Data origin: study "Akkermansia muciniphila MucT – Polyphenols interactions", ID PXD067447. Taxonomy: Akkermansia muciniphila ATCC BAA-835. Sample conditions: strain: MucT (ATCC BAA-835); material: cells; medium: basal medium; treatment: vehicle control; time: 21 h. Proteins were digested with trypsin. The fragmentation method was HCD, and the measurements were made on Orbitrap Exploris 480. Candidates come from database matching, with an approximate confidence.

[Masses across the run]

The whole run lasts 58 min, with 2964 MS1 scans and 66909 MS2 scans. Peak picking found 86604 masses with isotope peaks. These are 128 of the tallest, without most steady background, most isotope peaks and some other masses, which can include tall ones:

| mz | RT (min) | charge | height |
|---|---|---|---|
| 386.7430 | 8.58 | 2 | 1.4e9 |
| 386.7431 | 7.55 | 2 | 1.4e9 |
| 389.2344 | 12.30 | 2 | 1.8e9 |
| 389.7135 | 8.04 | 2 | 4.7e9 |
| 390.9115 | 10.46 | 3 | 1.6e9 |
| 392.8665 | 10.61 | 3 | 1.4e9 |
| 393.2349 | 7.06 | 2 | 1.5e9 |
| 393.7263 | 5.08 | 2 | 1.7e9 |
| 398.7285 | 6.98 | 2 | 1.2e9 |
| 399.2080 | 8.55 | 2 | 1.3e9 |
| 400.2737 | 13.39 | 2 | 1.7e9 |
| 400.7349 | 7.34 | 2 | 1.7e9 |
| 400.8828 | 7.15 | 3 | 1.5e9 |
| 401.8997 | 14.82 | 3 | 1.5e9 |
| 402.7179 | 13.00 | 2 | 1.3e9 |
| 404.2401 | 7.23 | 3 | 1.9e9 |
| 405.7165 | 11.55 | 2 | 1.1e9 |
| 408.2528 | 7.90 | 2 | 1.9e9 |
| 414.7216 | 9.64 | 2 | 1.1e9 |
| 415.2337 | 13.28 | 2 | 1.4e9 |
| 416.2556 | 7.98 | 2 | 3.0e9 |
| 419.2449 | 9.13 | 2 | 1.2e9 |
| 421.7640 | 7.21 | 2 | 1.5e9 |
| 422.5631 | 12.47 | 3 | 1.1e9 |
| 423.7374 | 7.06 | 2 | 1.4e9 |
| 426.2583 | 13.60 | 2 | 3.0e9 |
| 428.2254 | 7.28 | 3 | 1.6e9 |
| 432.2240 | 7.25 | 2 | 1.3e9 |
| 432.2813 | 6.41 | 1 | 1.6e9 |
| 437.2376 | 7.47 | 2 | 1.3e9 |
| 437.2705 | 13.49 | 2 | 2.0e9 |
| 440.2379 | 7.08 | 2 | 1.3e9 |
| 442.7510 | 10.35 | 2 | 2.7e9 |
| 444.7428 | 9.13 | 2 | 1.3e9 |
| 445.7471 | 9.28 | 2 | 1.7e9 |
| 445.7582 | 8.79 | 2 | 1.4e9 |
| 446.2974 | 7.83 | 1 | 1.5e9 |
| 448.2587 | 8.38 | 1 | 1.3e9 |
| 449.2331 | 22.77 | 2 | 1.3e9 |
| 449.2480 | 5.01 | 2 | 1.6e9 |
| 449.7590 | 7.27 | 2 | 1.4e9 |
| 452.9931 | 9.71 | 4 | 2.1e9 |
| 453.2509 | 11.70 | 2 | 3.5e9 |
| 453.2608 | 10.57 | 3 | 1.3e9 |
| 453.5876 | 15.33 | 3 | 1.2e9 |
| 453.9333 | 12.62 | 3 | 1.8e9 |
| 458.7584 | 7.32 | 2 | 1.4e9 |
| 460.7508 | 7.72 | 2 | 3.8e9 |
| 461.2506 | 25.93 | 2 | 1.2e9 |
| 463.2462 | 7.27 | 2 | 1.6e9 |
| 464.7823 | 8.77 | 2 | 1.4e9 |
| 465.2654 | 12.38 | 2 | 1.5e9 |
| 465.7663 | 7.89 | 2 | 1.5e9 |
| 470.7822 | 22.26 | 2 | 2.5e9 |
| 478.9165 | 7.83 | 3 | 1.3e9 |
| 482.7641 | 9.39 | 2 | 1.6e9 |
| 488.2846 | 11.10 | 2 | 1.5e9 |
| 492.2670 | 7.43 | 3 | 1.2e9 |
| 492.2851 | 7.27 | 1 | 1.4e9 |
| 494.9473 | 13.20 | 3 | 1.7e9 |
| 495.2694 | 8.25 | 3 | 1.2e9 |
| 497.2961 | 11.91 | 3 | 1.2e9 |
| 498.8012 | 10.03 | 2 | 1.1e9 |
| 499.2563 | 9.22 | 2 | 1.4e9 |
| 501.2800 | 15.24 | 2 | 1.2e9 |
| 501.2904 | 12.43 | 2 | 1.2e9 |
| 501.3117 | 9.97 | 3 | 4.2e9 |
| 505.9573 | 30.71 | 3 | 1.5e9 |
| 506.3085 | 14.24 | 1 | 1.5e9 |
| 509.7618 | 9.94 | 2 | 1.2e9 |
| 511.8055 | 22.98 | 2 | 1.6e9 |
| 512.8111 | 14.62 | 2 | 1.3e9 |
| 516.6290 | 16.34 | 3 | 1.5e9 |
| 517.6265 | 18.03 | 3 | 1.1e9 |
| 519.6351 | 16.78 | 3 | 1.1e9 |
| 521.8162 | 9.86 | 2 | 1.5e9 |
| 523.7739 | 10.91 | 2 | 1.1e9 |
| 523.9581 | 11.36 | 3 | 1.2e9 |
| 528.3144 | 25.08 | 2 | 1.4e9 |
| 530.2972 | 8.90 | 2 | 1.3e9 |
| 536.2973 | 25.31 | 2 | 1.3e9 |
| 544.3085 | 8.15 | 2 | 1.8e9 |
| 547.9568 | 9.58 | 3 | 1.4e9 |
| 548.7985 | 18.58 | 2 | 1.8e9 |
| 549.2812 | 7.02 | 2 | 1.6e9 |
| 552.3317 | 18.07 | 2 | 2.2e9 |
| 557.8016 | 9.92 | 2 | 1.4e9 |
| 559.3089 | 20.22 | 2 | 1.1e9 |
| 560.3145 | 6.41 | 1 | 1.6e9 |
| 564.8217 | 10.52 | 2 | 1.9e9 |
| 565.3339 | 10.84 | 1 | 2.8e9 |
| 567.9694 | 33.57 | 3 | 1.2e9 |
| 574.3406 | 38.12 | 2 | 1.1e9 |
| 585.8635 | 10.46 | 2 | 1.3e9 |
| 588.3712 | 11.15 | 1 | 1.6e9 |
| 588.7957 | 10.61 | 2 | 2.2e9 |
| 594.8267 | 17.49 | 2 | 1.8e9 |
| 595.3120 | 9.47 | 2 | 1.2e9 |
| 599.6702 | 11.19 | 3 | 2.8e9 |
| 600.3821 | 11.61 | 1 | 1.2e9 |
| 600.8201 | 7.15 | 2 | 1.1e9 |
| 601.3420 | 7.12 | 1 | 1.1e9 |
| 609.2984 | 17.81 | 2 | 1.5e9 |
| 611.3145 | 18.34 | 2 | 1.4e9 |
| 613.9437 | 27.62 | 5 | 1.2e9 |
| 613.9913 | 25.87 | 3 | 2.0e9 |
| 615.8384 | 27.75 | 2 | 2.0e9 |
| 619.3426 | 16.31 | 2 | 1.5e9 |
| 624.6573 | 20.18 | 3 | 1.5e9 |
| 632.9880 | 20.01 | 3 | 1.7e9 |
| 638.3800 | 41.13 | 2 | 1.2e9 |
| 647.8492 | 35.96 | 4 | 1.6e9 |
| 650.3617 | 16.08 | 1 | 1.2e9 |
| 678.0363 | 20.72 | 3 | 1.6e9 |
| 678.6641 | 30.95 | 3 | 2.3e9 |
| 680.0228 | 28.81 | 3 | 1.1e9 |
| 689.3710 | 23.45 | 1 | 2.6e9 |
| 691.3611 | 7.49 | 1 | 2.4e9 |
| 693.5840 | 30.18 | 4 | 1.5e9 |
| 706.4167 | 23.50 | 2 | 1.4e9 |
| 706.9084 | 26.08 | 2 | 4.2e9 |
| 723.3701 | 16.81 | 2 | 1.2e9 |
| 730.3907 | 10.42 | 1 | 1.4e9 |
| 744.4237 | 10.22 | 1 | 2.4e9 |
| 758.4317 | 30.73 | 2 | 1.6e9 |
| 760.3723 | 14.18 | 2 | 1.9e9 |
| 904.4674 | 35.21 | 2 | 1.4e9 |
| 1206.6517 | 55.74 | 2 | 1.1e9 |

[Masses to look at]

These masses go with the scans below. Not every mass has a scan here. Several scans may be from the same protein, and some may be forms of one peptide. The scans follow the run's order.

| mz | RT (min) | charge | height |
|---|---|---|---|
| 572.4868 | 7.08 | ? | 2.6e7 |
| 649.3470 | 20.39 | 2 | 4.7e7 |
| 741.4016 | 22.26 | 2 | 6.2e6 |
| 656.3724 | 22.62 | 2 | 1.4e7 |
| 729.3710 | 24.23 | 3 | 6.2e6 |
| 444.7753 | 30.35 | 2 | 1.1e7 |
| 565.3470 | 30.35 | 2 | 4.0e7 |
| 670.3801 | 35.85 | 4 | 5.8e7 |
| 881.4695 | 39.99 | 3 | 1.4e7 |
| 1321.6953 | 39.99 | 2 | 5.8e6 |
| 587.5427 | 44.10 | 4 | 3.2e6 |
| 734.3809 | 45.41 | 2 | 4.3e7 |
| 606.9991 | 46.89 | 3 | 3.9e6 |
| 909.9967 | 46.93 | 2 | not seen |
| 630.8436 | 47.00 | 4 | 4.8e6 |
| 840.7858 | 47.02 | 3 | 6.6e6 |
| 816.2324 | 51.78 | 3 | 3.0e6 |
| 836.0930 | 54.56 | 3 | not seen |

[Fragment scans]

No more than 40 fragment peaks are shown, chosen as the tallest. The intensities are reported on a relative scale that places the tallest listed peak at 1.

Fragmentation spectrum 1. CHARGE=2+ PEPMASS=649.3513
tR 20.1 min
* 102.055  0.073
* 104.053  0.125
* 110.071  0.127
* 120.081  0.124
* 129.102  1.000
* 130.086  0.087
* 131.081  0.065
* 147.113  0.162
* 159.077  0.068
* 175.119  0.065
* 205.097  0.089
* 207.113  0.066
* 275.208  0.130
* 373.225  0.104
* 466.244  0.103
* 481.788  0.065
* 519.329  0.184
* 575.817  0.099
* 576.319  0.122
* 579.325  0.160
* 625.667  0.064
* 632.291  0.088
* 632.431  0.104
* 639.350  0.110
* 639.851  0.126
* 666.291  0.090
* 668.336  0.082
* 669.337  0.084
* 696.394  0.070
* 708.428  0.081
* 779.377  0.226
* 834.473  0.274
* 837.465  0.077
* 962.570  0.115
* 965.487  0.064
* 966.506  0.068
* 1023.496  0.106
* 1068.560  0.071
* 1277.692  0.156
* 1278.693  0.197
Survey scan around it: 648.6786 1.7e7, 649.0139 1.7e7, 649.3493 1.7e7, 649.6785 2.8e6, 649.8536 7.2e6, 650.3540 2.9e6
Sequences that fit:
- FGMKSDLPFKK: 0.99
Matched peaks:
* 102.055  0.073 none
* 104.053  0.125 imm(M)
* 110.071  0.127 none
* 120.081  0.124 imm(F)
* 129.102  1.000 y1-H2O
* 130.086  0.087 y1-NH3
* 131.081  0.065 none
* 147.113  0.162 y1
* 159.077  0.068 none
* 175.119  0.065 none
* 205.097  0.089 b2
* 207.113  0.066 none
* 275.208  0.130 y2
* 373.225  0.104 int(PFK)
* 466.244  0.103 none
* 481.788  0.065 y8(2+)
* 519.329  0.184 y4
* 575.817  0.099 y10(2+)
* 576.319  0.122 y10(2+) isotope
* 579.325  0.160 none
* 625.667  0.064 none
* 632.291  0.088 none
* 632.431  0.104 none
* 639.350  0.110 none
* 639.851  0.126 none
* 666.291  0.090 b6
* 668.336  0.082 none
* 669.337  0.084 none
* 696.394  0.070 none
* 708.428  0.081 none
* 779.377  0.226 b7
* 834.473  0.274 y7
* 837.465  0.077 none
* 962.570  0.115 y8
* 965.487  0.064 none
* 966.506  0.068 none
* 1023.496  0.106 b9
* 1068.560  0.071 none
* 1277.692  0.156 none
* 1278.693  0.197 none

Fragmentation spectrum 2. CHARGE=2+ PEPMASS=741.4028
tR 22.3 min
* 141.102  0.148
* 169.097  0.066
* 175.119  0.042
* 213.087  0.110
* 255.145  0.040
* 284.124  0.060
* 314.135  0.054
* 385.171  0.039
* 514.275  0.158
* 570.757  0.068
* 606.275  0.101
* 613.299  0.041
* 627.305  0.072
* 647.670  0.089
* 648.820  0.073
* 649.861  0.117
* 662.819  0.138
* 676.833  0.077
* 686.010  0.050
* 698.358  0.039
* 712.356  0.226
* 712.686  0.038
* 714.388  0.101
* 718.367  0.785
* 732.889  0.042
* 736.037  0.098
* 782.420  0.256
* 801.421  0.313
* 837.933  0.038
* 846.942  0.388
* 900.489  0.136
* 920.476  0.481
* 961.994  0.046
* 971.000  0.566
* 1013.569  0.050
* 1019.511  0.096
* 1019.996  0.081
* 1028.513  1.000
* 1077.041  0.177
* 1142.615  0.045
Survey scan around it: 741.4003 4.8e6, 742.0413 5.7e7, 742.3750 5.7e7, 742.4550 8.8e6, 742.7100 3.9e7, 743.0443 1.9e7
Sequences that fit:
- VAAWIQDRVGPNR: 0.60
Matched peaks:
* 141.102  0.148 none
* 169.097  0.066 none
* 175.119  0.042 y1
* 213.087  0.110 none
* 255.145  0.040 none
* 284.124  0.060 none
* 314.135  0.054 none
* 385.171  0.039 none
* 514.275  0.158 none
* 570.757  0.068 none
* 606.275  0.101 none
* 613.299  0.041 none
* 627.305  0.072 none
* 647.670  0.089 none
* 648.820  0.073 none
* 649.861  0.117 none
* 662.819  0.138 none
* 676.833  0.077 none
* 686.010  0.050 none
* 698.358  0.039 none
* 712.356  0.226 none
* 712.686  0.038 none
* 714.388  0.101 none
* 718.367  0.785 none
* 732.889  0.042 precursor-NH3(2+)
* 736.037  0.098 none
* 782.420  0.256 none
* 801.421  0.313 none
* 837.933  0.038 none
* 846.942  0.388 none
* 900.489  0.136 none
* 920.476  0.481 none
* 961.994  0.046 none
* 971.000  0.566 none
* 1013.569  0.050 none
* 1019.511  0.096 none
* 1019.996  0.081 none
* 1028.513  1.000 none
* 1077.041  0.177 none
* 1142.615  0.045 none
Another precursor seems to contribute: APDTFEQHRELVSSIGNAPR/3 at m/z 742.04, with 169.097 b2, 284.124 b3, 385.171 b4, 514.275 y5, 714.388 y7, 801.421 y8, 900.489 y9, 1013.569 y10, 1142.615 y11

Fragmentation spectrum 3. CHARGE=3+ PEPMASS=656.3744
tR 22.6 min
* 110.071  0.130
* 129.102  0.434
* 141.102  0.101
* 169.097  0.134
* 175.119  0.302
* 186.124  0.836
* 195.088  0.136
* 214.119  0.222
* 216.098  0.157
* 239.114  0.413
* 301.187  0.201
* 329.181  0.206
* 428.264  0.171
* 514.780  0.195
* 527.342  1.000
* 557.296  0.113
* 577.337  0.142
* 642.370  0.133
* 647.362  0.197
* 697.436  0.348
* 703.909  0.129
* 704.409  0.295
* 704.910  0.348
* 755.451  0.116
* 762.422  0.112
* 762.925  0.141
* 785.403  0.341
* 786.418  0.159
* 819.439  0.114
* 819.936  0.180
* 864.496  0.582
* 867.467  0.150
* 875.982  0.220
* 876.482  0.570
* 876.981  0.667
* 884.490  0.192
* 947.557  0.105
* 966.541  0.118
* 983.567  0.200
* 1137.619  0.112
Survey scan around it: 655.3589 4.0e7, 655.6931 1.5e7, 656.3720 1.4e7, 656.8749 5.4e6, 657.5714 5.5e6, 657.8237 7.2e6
Sequences that fit:
- THPLFLKLRDDNALQGK picked at isotope +1: 0.60
Matched peaks:
* 110.071  0.130 imm(H)
* 129.102  0.434 y1-H2O
* 141.102  0.101 none
* 169.097  0.134 none
* 175.119  0.302 none
* 186.124  0.836 y2-H2O
* 195.088  0.136 none
* 214.119  0.222 none
* 216.098  0.157 none
* 239.114  0.413 b2
* 301.187  0.201 none
* 329.181  0.206 none
* 428.264  0.171 none
* 514.780  0.195 none
* 527.342  1.000 none
* 557.296  0.113 none
* 577.337  0.142 none
* 642.370  0.133 none
* 647.362  0.197 none
* 697.436  0.348 none
* 703.909  0.129 none
* 704.409  0.295 none
* 704.910  0.348 none
* 755.451  0.116 none
* 762.422  0.112 none
* 762.925  0.141 none
* 785.403  0.341 none
* 786.418  0.159 none
* 819.439  0.114 none
* 819.936  0.180 none
* 864.496  0.582 y15(2+)
* 867.467  0.150 none
* 875.982  0.220 none
* 876.482  0.570 none
* 876.981  0.667 none
* 884.490  0.192 none
* 947.557  0.105 none
* 966.541  0.118 none
* 983.567  0.200 none
* 1137.619  0.112 none

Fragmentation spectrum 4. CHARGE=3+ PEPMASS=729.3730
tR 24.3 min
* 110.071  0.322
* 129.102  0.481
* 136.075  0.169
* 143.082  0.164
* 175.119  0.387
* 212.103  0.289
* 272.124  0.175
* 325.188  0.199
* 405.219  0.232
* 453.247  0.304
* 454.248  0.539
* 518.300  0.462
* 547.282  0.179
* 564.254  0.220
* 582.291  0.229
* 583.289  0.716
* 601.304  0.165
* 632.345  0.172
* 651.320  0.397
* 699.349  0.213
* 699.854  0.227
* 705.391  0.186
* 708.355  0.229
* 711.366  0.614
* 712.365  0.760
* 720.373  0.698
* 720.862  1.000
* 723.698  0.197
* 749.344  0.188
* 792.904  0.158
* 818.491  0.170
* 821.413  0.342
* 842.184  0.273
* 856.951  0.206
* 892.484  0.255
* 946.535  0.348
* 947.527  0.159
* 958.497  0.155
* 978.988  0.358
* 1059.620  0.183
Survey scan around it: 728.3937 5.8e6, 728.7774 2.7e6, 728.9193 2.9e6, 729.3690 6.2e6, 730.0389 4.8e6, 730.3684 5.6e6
Sequences that fit:
- AAEMAKEAGMHLQINTTITR: 0.90
Matched peaks:
* 110.071  0.322 imm(H)
* 129.102  0.481 none
* 136.075  0.169 none
* 143.082  0.164 b2
* 175.119  0.387 y1
* 212.103  0.289 none
* 272.124  0.175 b3
* 325.188  0.199 none
* 405.219  0.232 none
* 453.247  0.304 none
* 454.248  0.539 none
* 518.300  0.462 none
* 547.282  0.179 none
* 564.254  0.220 b11(2+)
* 582.291  0.229 none
* 583.289  0.716 none
* 601.304  0.165 none
* 632.345  0.172 none
* 651.320  0.397 none
* 699.349  0.213 none
* 699.854  0.227 none
* 705.391  0.186 y6
* 708.355  0.229 none
* 711.366  0.614 none
* 712.365  0.760 none
* 720.373  0.698 none
* 720.862  1.000 none
* 723.698  0.197 precursor-NH3(3+)
* 749.344  0.188 none
* 792.904  0.158 y14(2+)
* 818.491  0.170 none
* 821.413  0.342 none
* 842.184  0.273 none
* 856.951  0.206 y15(2+)
* 892.484  0.255 y16(2+)
* 946.535  0.348 y8
* 947.527  0.159 none
* 958.497  0.155 none
* 978.988  0.358 none
* 1059.620  0.183 y9

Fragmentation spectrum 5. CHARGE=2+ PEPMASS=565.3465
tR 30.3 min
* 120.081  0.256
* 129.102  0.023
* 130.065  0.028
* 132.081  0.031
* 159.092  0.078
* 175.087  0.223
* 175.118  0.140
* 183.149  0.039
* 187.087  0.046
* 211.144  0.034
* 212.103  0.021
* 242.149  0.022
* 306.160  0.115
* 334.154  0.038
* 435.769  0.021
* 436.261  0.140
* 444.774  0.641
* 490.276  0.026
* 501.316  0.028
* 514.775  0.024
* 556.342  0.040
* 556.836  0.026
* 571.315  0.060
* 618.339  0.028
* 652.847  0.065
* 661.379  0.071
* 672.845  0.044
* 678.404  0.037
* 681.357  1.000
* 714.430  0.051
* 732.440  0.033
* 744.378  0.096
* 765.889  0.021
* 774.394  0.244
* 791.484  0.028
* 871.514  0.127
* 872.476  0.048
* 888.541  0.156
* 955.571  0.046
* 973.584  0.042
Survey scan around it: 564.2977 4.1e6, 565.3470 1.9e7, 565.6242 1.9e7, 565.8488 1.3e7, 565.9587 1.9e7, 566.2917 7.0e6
Sequences that fit:
- AGIPLSIFRR: 0.99
Matched peaks:
* 120.081  0.256 imm(F)
* 129.102  0.023 none
* 130.065  0.028 none
* 132.081  0.031 none
* 159.092  0.078 none
* 175.087  0.223 none
* 175.118  0.140 y1
* 183.149  0.039 int(IP-CO)
* 187.087  0.046 none
* 211.144  0.034 int(IP)
* 212.103  0.021 none
* 242.149  0.022 b3
* 306.160  0.115 none
* 334.154  0.038 none
* 435.769  0.021 y7-H2O(2+)
* 436.261  0.140 y7-NH3(2+)
* 444.774  0.641 y7(2+)
* 490.276  0.026 none
* 501.316  0.028 y8(2+)
* 514.775  0.024 none
* 556.342  0.040 precursor-H2O(2+)
* 556.836  0.026 precursor-NH3(2+)
* 571.315  0.060 none
* 618.339  0.028 none
* 652.847  0.065 none
* 661.379  0.071 y5-NH3
* 672.845  0.044 none
* 678.404  0.037 y5
* 681.357  1.000 none
* 714.430  0.051 int(PLSIFR)
* 732.440  0.033 none
* 744.378  0.096 none
* 765.889  0.021 none
* 774.394  0.244 none
* 791.484  0.028 y6
* 871.514  0.127 y7-NH3
* 872.476  0.048 none
* 888.541  0.156 y7
* 955.571  0.046 b9
* 973.584  0.042 none

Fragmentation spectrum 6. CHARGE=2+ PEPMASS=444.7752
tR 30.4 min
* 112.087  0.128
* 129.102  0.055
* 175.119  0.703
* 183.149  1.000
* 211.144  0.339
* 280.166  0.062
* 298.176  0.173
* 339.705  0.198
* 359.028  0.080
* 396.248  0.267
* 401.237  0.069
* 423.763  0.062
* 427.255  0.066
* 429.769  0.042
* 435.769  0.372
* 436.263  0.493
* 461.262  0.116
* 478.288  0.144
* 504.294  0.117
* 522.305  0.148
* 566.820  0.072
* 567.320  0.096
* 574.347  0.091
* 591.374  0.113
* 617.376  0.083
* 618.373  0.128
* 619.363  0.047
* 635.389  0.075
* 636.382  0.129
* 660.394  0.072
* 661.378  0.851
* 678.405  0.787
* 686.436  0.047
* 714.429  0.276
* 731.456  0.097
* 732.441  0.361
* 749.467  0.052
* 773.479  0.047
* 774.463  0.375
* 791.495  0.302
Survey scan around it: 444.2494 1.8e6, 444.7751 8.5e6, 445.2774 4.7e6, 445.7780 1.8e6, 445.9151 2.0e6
Against scan 5, this peptide measures about 241.14 Da lighter. The two peak together, so the shorter may have broken off the longer in the ion source. Shared peaks include scan 5's y1, y5 and y6. Shifted by that mass: that scan's b9 to 714.429 (b6 here).
Sequences that fit:
- PLSIFRR: 0.98
Matched peaks:
* 112.087  0.128 imm(R-NH3)
* 129.102  0.055 none
* 175.119  0.703 y1
* 183.149  1.000 a2
* 211.144  0.339 b2
* 280.166  0.062 b3-H2O
* 298.176  0.173 b3
* 339.705  0.198 y5(2+)
* 359.028  0.080 none
* 396.248  0.267 y6(2+)
* 401.237  0.069 none
* 423.763  0.062 none
* 427.255  0.066 none
* 429.769  0.042 none
* 435.769  0.372 precursor-H2O(2+)
* 436.263  0.493 precursor-NH3(2+)
* 461.262  0.116 y3-NH3
* 478.288  0.144 y3
* 504.294  0.117 int(SIFR)
* 522.305  0.148 none
* 566.820  0.072 none
* 567.320  0.096 none
* 574.347  0.091 y4-NH3
* 591.374  0.113 y4
* 617.376  0.083 none
* 618.373  0.128 none
* 619.363  0.047 none
* 635.389  0.075 none
* 636.382  0.129 none
* 660.394  0.072 y5-H2O
* 661.378  0.851 y5-NH3
* 678.405  0.787 y5
* 686.436  0.047 a6
* 714.429  0.276 b6
* 731.456  0.097 none
* 732.441  0.361 none
* 749.467  0.052 none
* 773.479  0.047 y6-H2O
* 774.463  0.375 y6-NH3
* 791.495  0.302 y6

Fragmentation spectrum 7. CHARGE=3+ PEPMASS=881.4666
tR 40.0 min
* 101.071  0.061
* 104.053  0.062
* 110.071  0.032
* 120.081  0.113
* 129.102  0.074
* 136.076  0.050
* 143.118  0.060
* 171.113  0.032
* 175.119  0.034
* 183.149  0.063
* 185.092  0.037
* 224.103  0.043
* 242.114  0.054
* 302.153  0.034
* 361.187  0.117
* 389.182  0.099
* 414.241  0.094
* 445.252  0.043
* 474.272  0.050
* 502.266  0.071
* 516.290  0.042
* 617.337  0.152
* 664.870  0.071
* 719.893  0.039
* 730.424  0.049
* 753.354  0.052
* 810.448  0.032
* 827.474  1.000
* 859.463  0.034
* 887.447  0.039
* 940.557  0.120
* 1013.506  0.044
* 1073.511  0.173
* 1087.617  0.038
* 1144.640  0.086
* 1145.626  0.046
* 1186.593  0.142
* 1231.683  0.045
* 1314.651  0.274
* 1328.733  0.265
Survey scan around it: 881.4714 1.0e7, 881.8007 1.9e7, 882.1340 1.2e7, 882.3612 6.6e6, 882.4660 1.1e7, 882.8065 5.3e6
Sequences that fit:
- GIMFISHTGEIQPSGFLPITAGNVR: 0.99
Matched peaks:
* 101.071  0.061 imm(Q)
* 104.053  0.062 imm(M)
* 110.071  0.032 imm(H)
* 120.081  0.113 imm(F)
* 129.102  0.074 none
* 136.076  0.050 none
* 143.118  0.060 a2
* 171.113  0.032 b2
* 175.119  0.034 y1
* 183.149  0.063 none
* 185.092  0.037 int(PS)
* 224.103  0.043 int(PSG-H2O)
* 242.114  0.054 int(PSG)
* 302.153  0.034 b3
* 361.187  0.117 none
* 389.182  0.099 int(PSGF)
* 414.241  0.094 y8(2+)
* 445.252  0.043 y4
* 474.272  0.050 none
* 502.266  0.071 int(PSGFL)
* 516.290  0.042 y5
* 617.337  0.152 y6
* 664.870  0.071 y13(2+)
* 719.893  0.039 y14-H2O(2+)
* 730.424  0.049 y7
* 753.354  0.052 none
* 810.448  0.032 y8-NH3
* 827.474  1.000 y8
* 859.463  0.034 none
* 887.447  0.039 b8
* 940.557  0.120 y9
* 1013.506  0.044 none
* 1073.511  0.173 b10
* 1087.617  0.038 y10
* 1144.640  0.086 y11
* 1145.626  0.046 none
* 1186.593  0.142 b11
* 1231.683  0.045 y12
* 1314.651  0.274 b12
* 1328.733  0.265 y13

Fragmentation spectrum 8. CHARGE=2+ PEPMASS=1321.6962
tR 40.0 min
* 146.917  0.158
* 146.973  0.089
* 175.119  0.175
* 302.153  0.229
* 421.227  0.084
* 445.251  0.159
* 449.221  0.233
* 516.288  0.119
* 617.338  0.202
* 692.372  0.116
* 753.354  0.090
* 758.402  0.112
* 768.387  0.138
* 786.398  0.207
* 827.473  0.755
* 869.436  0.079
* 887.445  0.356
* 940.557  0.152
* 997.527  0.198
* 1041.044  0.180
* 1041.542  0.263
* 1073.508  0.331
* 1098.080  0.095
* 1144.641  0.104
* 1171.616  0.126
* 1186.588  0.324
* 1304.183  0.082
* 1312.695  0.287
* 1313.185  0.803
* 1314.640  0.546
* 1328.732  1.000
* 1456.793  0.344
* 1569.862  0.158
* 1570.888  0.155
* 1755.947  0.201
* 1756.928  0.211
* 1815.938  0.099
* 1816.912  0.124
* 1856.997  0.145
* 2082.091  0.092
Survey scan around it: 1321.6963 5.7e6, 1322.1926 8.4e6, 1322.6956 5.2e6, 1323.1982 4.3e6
Same neutral mass as scan 7, at another charge and at about the same time. Shared peaks include scan 7's y1, y4, y5, y6, y8, y9, y11 and y13.
Sequences that fit:
- GIMFISHTGEIQPSGFLPITAGNVR: 0.99
Matched peaks:
* 146.917  0.158 none
* 146.973  0.089 none
* 175.119  0.175 y1
* 302.153  0.229 b3
* 421.227  0.084 a4
* 445.251  0.159 y4
* 449.221  0.233 b4
* 516.288  0.119 y5
* 617.338  0.202 y6
* 692.372  0.116 none
* 753.354  0.090 none
* 758.402  0.112 a7
* 768.387  0.138 b7-H2O
* 786.398  0.207 b7
* 827.473  0.755 y8
* 869.436  0.079 b8-H2O
* 887.445  0.356 b8
* 940.557  0.152 y9
* 997.527  0.198 y19(2+)
* 1041.044  0.180 y20(2+)
* 1041.542  0.263 y20(2+) isotope
* 1073.508  0.331 b10
* 1098.080  0.095 none
* 1144.641  0.104 y11
* 1171.616  0.126 none
* 1186.588  0.324 b11
* 1304.183  0.082 none
* 1312.695  0.287 precursor-H2O(2+)
* 1313.185  0.803 precursor-NH3(2+)
* 1314.640  0.546 b12
* 1328.732  1.000 y13
* 1456.793  0.344 y14
* 1569.862  0.158 y15
* 1570.888  0.155 none
* 1755.947  0.201 y17
* 1756.928  0.211 none
* 1815.938  0.099 none
* 1816.912  0.124 none
* 1856.997  0.145 y18
* 2082.091  0.092 none

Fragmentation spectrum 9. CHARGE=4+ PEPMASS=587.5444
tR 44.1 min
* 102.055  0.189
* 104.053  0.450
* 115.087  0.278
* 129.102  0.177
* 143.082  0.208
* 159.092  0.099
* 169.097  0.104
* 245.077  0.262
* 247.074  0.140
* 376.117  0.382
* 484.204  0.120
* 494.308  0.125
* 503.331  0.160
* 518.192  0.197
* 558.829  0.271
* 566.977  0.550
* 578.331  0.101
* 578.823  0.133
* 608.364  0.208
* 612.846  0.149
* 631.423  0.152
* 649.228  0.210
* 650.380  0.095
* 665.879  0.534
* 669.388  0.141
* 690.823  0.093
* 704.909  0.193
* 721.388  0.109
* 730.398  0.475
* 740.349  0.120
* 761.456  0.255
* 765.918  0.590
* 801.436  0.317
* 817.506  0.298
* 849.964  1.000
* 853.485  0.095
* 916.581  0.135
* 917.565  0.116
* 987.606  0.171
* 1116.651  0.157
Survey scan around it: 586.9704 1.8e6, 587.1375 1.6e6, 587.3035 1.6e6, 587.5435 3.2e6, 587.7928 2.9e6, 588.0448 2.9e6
Sequences that fit:
- AAMDEMPAAEDVEAVWKKLSR: 0.99
Matched peaks:
* 102.055  0.189 imm(E)
* 104.053  0.450 imm(M)
* 115.087  0.278 a2
* 129.102  0.177 none
* 143.082  0.208 b2
* 159.092  0.099 imm(W)
* 169.097  0.104 int(PA)
* 245.077  0.262 int(DE)
* 247.074  0.140 int(MD)
* 376.117  0.382 int(MDE)
* 484.204  0.120 int(PAAED)
* 494.308  0.125 y8(2+)
* 503.331  0.160 y4
* 518.192  0.197 b5
* 558.829  0.271 y9(2+)
* 566.977  0.550 y15(3+)
* 578.331  0.101 none
* 578.823  0.133 none
* 608.364  0.208 y10(2+)
* 612.846  0.149 none
* 631.423  0.152 y5
* 649.228  0.210 b6
* 650.380  0.095 none
* 665.879  0.534 y11(2+)
* 669.388  0.141 none
* 690.823  0.093 none
* 704.909  0.193 none
* 721.388  0.109 y12-H2O(2+)
* 730.398  0.475 y12(2+)
* 740.349  0.120 none
* 761.456  0.255 none
* 765.918  0.590 y13(2+)
* 801.436  0.317 y14(2+)
* 817.506  0.298 y6
* 849.964  1.000 y15(2+)
* 853.485  0.095 none
* 916.581  0.135 y7
* 917.565  0.116 none
* 987.606  0.171 y8
* 1116.651  0.157 y9

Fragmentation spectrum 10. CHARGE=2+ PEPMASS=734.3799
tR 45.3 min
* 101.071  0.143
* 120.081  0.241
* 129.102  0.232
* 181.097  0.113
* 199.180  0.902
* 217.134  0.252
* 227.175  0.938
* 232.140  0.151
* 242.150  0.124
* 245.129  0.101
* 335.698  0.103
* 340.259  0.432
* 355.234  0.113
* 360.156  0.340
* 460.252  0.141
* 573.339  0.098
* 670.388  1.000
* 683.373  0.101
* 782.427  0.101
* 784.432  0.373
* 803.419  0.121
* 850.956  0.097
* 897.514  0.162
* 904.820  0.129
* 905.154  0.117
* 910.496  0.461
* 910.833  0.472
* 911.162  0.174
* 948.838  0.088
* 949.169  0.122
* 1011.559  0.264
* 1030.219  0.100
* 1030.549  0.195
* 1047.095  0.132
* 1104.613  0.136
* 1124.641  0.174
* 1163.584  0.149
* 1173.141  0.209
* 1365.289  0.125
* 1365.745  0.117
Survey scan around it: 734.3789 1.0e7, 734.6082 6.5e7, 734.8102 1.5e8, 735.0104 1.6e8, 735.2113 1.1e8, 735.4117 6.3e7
Sequences that fit: not identified
Several fragments fit a peptide of similar m/z: LILIQPFDPSTVHDIGRAINESKLNLNPLVEGR/5 at m/z 734.61, with 227.175 b2, 232.140 y2, 340.259 b3, 460.252 y4, 573.339 y5, 670.388 y6, 784.432 y7, 897.514 y8, 1011.559 y9, 1124.641 b10

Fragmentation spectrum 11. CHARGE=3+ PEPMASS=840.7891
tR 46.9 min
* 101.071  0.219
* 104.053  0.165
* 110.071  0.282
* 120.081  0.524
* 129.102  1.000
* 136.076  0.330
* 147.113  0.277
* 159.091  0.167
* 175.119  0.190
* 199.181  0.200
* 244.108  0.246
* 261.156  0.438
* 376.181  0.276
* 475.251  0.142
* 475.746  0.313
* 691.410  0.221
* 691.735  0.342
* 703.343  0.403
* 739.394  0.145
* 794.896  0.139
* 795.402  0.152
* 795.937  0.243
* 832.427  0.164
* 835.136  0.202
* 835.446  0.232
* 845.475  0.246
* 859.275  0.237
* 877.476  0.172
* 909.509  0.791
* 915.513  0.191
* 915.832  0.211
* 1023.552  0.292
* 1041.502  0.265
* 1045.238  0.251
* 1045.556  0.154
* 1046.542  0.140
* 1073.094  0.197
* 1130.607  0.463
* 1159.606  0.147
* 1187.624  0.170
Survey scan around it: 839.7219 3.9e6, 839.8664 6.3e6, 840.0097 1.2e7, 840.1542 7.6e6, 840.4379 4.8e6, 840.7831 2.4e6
Sequences that fit:
- FFRLDRDIPIFGLVQPMVDGGK: 0.90
Matched peaks:
* 101.071  0.219 imm(Q)
* 104.053  0.165 imm(M)
* 110.071  0.282 none
* 120.081  0.524 imm(F)
* 129.102  1.000 y1-H2O
* 136.076  0.330 none
* 147.113  0.277 y1
* 159.091  0.167 none
* 175.119  0.190 none
* 199.181  0.200 none
* 244.108  0.246 none
* 261.156  0.438 y3
* 376.181  0.276 y4
* 475.251  0.142 y5
* 475.746  0.313 b7(2+)
* 691.410  0.221 none
* 691.735  0.342 none
* 703.343  0.403 y7
* 739.394  0.145 b12(2+)
* 794.896  0.139 none
* 795.402  0.152 none
* 795.937  0.243 b13(2+)
* 832.427  0.164 none
* 835.136  0.202 none
* 835.446  0.232 b6
* 845.475  0.246 b14(2+)
* 859.275  0.237 none
* 877.476  0.172 none
* 909.509  0.791 b15(2+)
* 915.513  0.191 none
* 915.832  0.211 none
* 1023.552  0.292 b17(2+)
* 1041.502  0.265 none
* 1045.238  0.251 none
* 1045.556  0.154 b8-H2O
* 1046.542  0.140 b8-NH3
* 1073.094  0.197 b18(2+)
* 1130.607  0.463 b19(2+)
* 1159.606  0.147 none
* 1187.624  0.170 b21(2+)

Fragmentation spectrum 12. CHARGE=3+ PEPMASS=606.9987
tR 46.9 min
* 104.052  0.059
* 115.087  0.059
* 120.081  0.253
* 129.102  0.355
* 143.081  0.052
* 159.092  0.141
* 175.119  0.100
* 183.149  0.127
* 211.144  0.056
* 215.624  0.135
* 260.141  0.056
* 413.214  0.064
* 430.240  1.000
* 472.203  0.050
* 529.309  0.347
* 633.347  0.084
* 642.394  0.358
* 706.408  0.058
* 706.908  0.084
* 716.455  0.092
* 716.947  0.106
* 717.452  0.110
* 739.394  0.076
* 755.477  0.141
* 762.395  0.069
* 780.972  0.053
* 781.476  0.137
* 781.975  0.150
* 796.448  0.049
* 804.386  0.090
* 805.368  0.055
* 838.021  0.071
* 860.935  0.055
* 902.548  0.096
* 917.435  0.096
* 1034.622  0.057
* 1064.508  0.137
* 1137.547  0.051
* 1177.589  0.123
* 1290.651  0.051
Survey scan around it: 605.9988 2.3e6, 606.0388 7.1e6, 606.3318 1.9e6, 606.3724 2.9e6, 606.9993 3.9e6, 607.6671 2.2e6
Sequences that fit:
- MKPGMWSVFLLVPTGR: 0.90
Matched peaks:
* 104.052  0.059 imm(M)
* 115.087  0.059 none
* 120.081  0.253 imm(F)
* 129.102  0.355 none
* 143.081  0.052 none
* 159.092  0.141 imm(W)
* 175.119  0.100 y1
* 183.149  0.127 none
* 211.144  0.056 none
* 215.624  0.135 y4(2+)
* 260.141  0.056 b2
* 413.214  0.064 y4-NH3
* 430.240  1.000 y4
* 472.203  0.050 int(PGMW)
* 529.309  0.347 y5
* 633.347  0.084 none
* 642.394  0.358 y6
* 706.408  0.058 none
* 706.908  0.084 none
* 716.455  0.092 none
* 716.947  0.106 none
* 717.452  0.110 none
* 739.394  0.076 none
* 755.477  0.141 y7
* 762.395  0.069 none
* 780.972  0.053 none
* 781.476  0.137 none
* 781.975  0.150 none
* 796.448  0.049 none
* 804.386  0.090 none
* 805.368  0.055 none
* 838.021  0.071 none
* 860.935  0.055 none
* 902.548  0.096 y8
* 917.435  0.096 b8
* 1034.622  0.057 none
* 1064.508  0.137 b9
* 1137.547  0.051 none
* 1177.589  0.123 b10
* 1290.651  0.051 none

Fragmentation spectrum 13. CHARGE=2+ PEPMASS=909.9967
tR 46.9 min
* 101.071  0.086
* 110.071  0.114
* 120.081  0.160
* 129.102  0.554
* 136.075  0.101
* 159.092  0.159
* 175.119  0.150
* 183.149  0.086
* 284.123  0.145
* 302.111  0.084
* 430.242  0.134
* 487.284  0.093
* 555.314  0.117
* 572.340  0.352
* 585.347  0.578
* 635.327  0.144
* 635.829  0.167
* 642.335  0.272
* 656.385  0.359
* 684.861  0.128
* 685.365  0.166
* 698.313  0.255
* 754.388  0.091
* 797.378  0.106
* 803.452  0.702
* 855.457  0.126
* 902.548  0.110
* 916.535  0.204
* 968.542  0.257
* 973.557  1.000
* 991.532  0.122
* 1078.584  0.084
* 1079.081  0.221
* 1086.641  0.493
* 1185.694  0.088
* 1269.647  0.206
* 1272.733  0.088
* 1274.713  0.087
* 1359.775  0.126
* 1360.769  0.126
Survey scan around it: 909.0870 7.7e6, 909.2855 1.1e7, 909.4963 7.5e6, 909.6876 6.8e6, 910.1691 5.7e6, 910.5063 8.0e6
The same neutral mass as scan 12, at another charge and at about the same time. Recurring here: scan 12's y1, y4 and y8.
Sequences that fit:
- MKPGMWSVFLLVPTGR: 0.90
Matched peaks:
* 101.071  0.086 none
* 110.071  0.114 none
* 120.081  0.160 imm(F)
* 129.102  0.554 none
* 136.075  0.101 none
* 159.092  0.159 imm(W)
* 175.119  0.150 y1
* 183.149  0.086 none
* 284.123  0.145 none
* 302.111  0.084 none
* 430.242  0.134 y4
* 487.284  0.093 none
* 555.314  0.117 none
* 572.340  0.352 none
* 585.347  0.578 none
* 635.327  0.144 none
* 635.829  0.167 none
* 642.335  0.272 none
* 656.385  0.359 none
* 684.861  0.128 none
* 685.365  0.166 none
* 698.313  0.255 none
* 754.388  0.091 none
* 797.378  0.106 none
* 803.452  0.702 none
* 855.457  0.126 none
* 902.548  0.110 y8
* 916.535  0.204 none
* 968.542  0.257 none
* 973.557  1.000 none
* 991.532  0.122 none
* 1078.584  0.084 none
* 1079.081  0.221 none
* 1086.641  0.493 none
* 1185.694  0.088 none
* 1269.647  0.206 none
* 1272.733  0.088 none
* 1274.713  0.087 y11
* 1359.775  0.126 none
* 1360.769  0.126 none
Another precursor seems to contribute: KTTLQPGEIWDVSSVLGIFAPGQKR/3 at m/z 909.83, with 572.340 b5, 585.347 y5, 656.385 y6, 803.452 y7, 855.457 b8, 916.535 y8, 968.542 b9, 973.557 y9, 1086.641 y10, 1269.647 b11, 1359.775 y13

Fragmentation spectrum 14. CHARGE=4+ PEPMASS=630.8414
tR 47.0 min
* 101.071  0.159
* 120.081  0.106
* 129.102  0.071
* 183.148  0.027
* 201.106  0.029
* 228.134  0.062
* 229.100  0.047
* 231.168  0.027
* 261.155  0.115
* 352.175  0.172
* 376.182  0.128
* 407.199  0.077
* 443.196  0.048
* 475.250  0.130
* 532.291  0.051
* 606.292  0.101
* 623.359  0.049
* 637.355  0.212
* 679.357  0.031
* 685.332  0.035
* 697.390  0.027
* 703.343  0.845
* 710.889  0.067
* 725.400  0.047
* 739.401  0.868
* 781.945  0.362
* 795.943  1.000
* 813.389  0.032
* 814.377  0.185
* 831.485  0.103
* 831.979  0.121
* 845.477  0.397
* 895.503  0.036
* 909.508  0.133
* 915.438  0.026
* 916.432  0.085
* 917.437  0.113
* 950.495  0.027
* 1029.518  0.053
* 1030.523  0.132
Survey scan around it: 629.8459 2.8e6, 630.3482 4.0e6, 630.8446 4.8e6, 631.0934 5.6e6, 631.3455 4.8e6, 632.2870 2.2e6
Same neutral mass as scan 11, in a different charge state and at about the same time. Shared peaks include that scan's b12(2+), b13(2+), b14(2+), b15(2+), y3, y4, y5 and y7.
Sequences that fit:
- FFRLDRDIPIFGLVQPMVDGGK: 0.99
Matched peaks:
* 101.071  0.159 imm(Q)
* 120.081  0.106 imm(F)
* 129.102  0.071 y1-H2O
* 183.148  0.027 none
* 201.106  0.029 int(PM-CO)
* 228.134  0.062 int(VQ)
* 229.100  0.047 int(PM)
* 231.168  0.027 none
* 261.155  0.115 y3
* 352.175  0.172 y7(2+)
* 376.182  0.128 y4
* 407.199  0.077 y8-H2O(2+)
* 443.196  0.048 int(PMVD)
* 475.250  0.130 y5
* 532.291  0.051 b8(2+)
* 606.292  0.101 y6
* 623.359  0.049 none
* 637.355  0.212 b10(2+)
* 679.357  0.031 b5
* 685.332  0.035 y7-H2O
* 697.390  0.027 none
* 703.343  0.845 y7
* 710.889  0.067 b11(2+)
* 725.400  0.047 none
* 739.401  0.868 b12(2+)
* 781.945  0.362 none
* 795.943  1.000 b13(2+)
* 813.389  0.032 y8-H2O
* 814.377  0.185 y8-NH3
* 831.485  0.103 none
* 831.979  0.121 none
* 845.477  0.397 b14(2+)
* 895.503  0.036 none
* 909.508  0.133 b15(2+)
* 915.438  0.026 none
* 916.432  0.085 none
* 917.437  0.113 none
* 950.495  0.027 none
* 1029.518  0.053 none
* 1030.523  0.132 none

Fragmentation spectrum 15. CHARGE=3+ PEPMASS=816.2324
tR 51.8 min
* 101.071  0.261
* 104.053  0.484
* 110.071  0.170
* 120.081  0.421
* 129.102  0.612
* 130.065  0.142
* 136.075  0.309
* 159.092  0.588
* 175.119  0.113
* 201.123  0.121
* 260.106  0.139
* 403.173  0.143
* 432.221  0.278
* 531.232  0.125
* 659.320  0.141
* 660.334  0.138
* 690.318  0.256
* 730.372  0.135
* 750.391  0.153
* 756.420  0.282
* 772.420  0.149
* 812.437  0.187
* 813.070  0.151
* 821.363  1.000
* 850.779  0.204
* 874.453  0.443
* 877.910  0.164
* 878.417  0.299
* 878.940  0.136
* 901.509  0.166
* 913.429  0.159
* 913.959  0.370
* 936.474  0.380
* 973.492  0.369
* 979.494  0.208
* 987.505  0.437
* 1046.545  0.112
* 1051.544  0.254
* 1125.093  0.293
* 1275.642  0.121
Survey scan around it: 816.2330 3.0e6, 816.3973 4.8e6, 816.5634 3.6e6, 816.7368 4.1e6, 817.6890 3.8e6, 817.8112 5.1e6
Sequences that fit: unassigned

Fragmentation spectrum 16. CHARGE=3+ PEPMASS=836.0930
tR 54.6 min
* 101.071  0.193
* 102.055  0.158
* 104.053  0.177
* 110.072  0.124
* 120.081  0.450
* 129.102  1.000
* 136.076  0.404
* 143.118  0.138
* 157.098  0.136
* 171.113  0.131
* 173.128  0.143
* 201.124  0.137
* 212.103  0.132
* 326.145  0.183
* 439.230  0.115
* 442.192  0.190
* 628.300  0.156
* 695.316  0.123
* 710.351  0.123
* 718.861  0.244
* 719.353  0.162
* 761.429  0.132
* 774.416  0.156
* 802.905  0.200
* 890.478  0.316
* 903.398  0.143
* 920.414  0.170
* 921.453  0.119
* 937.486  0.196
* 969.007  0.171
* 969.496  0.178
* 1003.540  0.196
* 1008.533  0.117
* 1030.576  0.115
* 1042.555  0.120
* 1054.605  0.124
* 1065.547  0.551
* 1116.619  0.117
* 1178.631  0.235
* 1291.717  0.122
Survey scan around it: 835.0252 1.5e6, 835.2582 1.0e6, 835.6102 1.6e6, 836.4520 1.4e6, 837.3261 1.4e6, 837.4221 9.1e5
Sequences that fit: none found

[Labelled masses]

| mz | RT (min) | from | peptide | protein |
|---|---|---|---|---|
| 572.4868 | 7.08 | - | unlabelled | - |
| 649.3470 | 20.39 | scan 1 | FGMKSDLPFKK | nuoH |
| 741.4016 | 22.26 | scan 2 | VAAWIQDRVGPNR (uncertain) | nuoH, if the peptide is right |
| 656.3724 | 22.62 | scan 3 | THPLFLKLRDDNALQGK picked at isotope +1 (uncertain) | Radical SAM domain protein (B2UQ91), if the peptide is right |
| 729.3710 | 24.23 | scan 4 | AAEMAKEAGMHLQINTTITR | Radical SAM domain protein (B2UQ91) |
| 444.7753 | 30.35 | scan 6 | PLSIFRR | nuoH |
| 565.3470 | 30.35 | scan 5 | AGIPLSIFRR | nuoH |
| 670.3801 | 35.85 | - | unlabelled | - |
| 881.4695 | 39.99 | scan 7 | GIMFISHTGEIQPSGFLPITAGNVR | Radical SAM domain protein (B2UQ91) |
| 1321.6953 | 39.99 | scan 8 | GIMFISHTGEIQPSGFLPITAGNVR | Radical SAM domain protein (B2UQ91) |
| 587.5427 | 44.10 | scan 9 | AAMDEMPAAEDVEAVWKKLSR | Radical SAM domain protein (B2UQ91) |
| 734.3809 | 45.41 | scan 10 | unlabelled | - |
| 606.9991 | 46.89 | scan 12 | MKPGMWSVFLLVPTGR | Radical SAM domain protein (B2UQ91) |
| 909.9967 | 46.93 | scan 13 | MKPGMWSVFLLVPTGR | Radical SAM domain protein (B2UQ91) |
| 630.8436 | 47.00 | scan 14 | FFRLDRDIPIFGLVQPMVDGGK | nuoH |
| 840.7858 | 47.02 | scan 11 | FFRLDRDIPIFGLVQPMVDGGK | nuoH |
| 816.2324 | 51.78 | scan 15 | unlabelled | - |
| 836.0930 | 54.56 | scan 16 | unlabelled | - |

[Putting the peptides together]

- Scans 1, 5, 6, 11 and 14: 4 peptides of NADH-quinone oxidoreductase subunit H (nuoH, B2ULY6). These scans cover residues 62-82 and 101-122 of its 422 residues. Scan 2 may belong here too.
- Scans 4, 7, 8, 9, 12 and 13: 4 peptides of Radical SAM domain protein (Amuc_0792, B2UQ91). These scans cover residues 146-165, 181-217 and 261-285 of its 353 residues. Scan 3 may belong here too.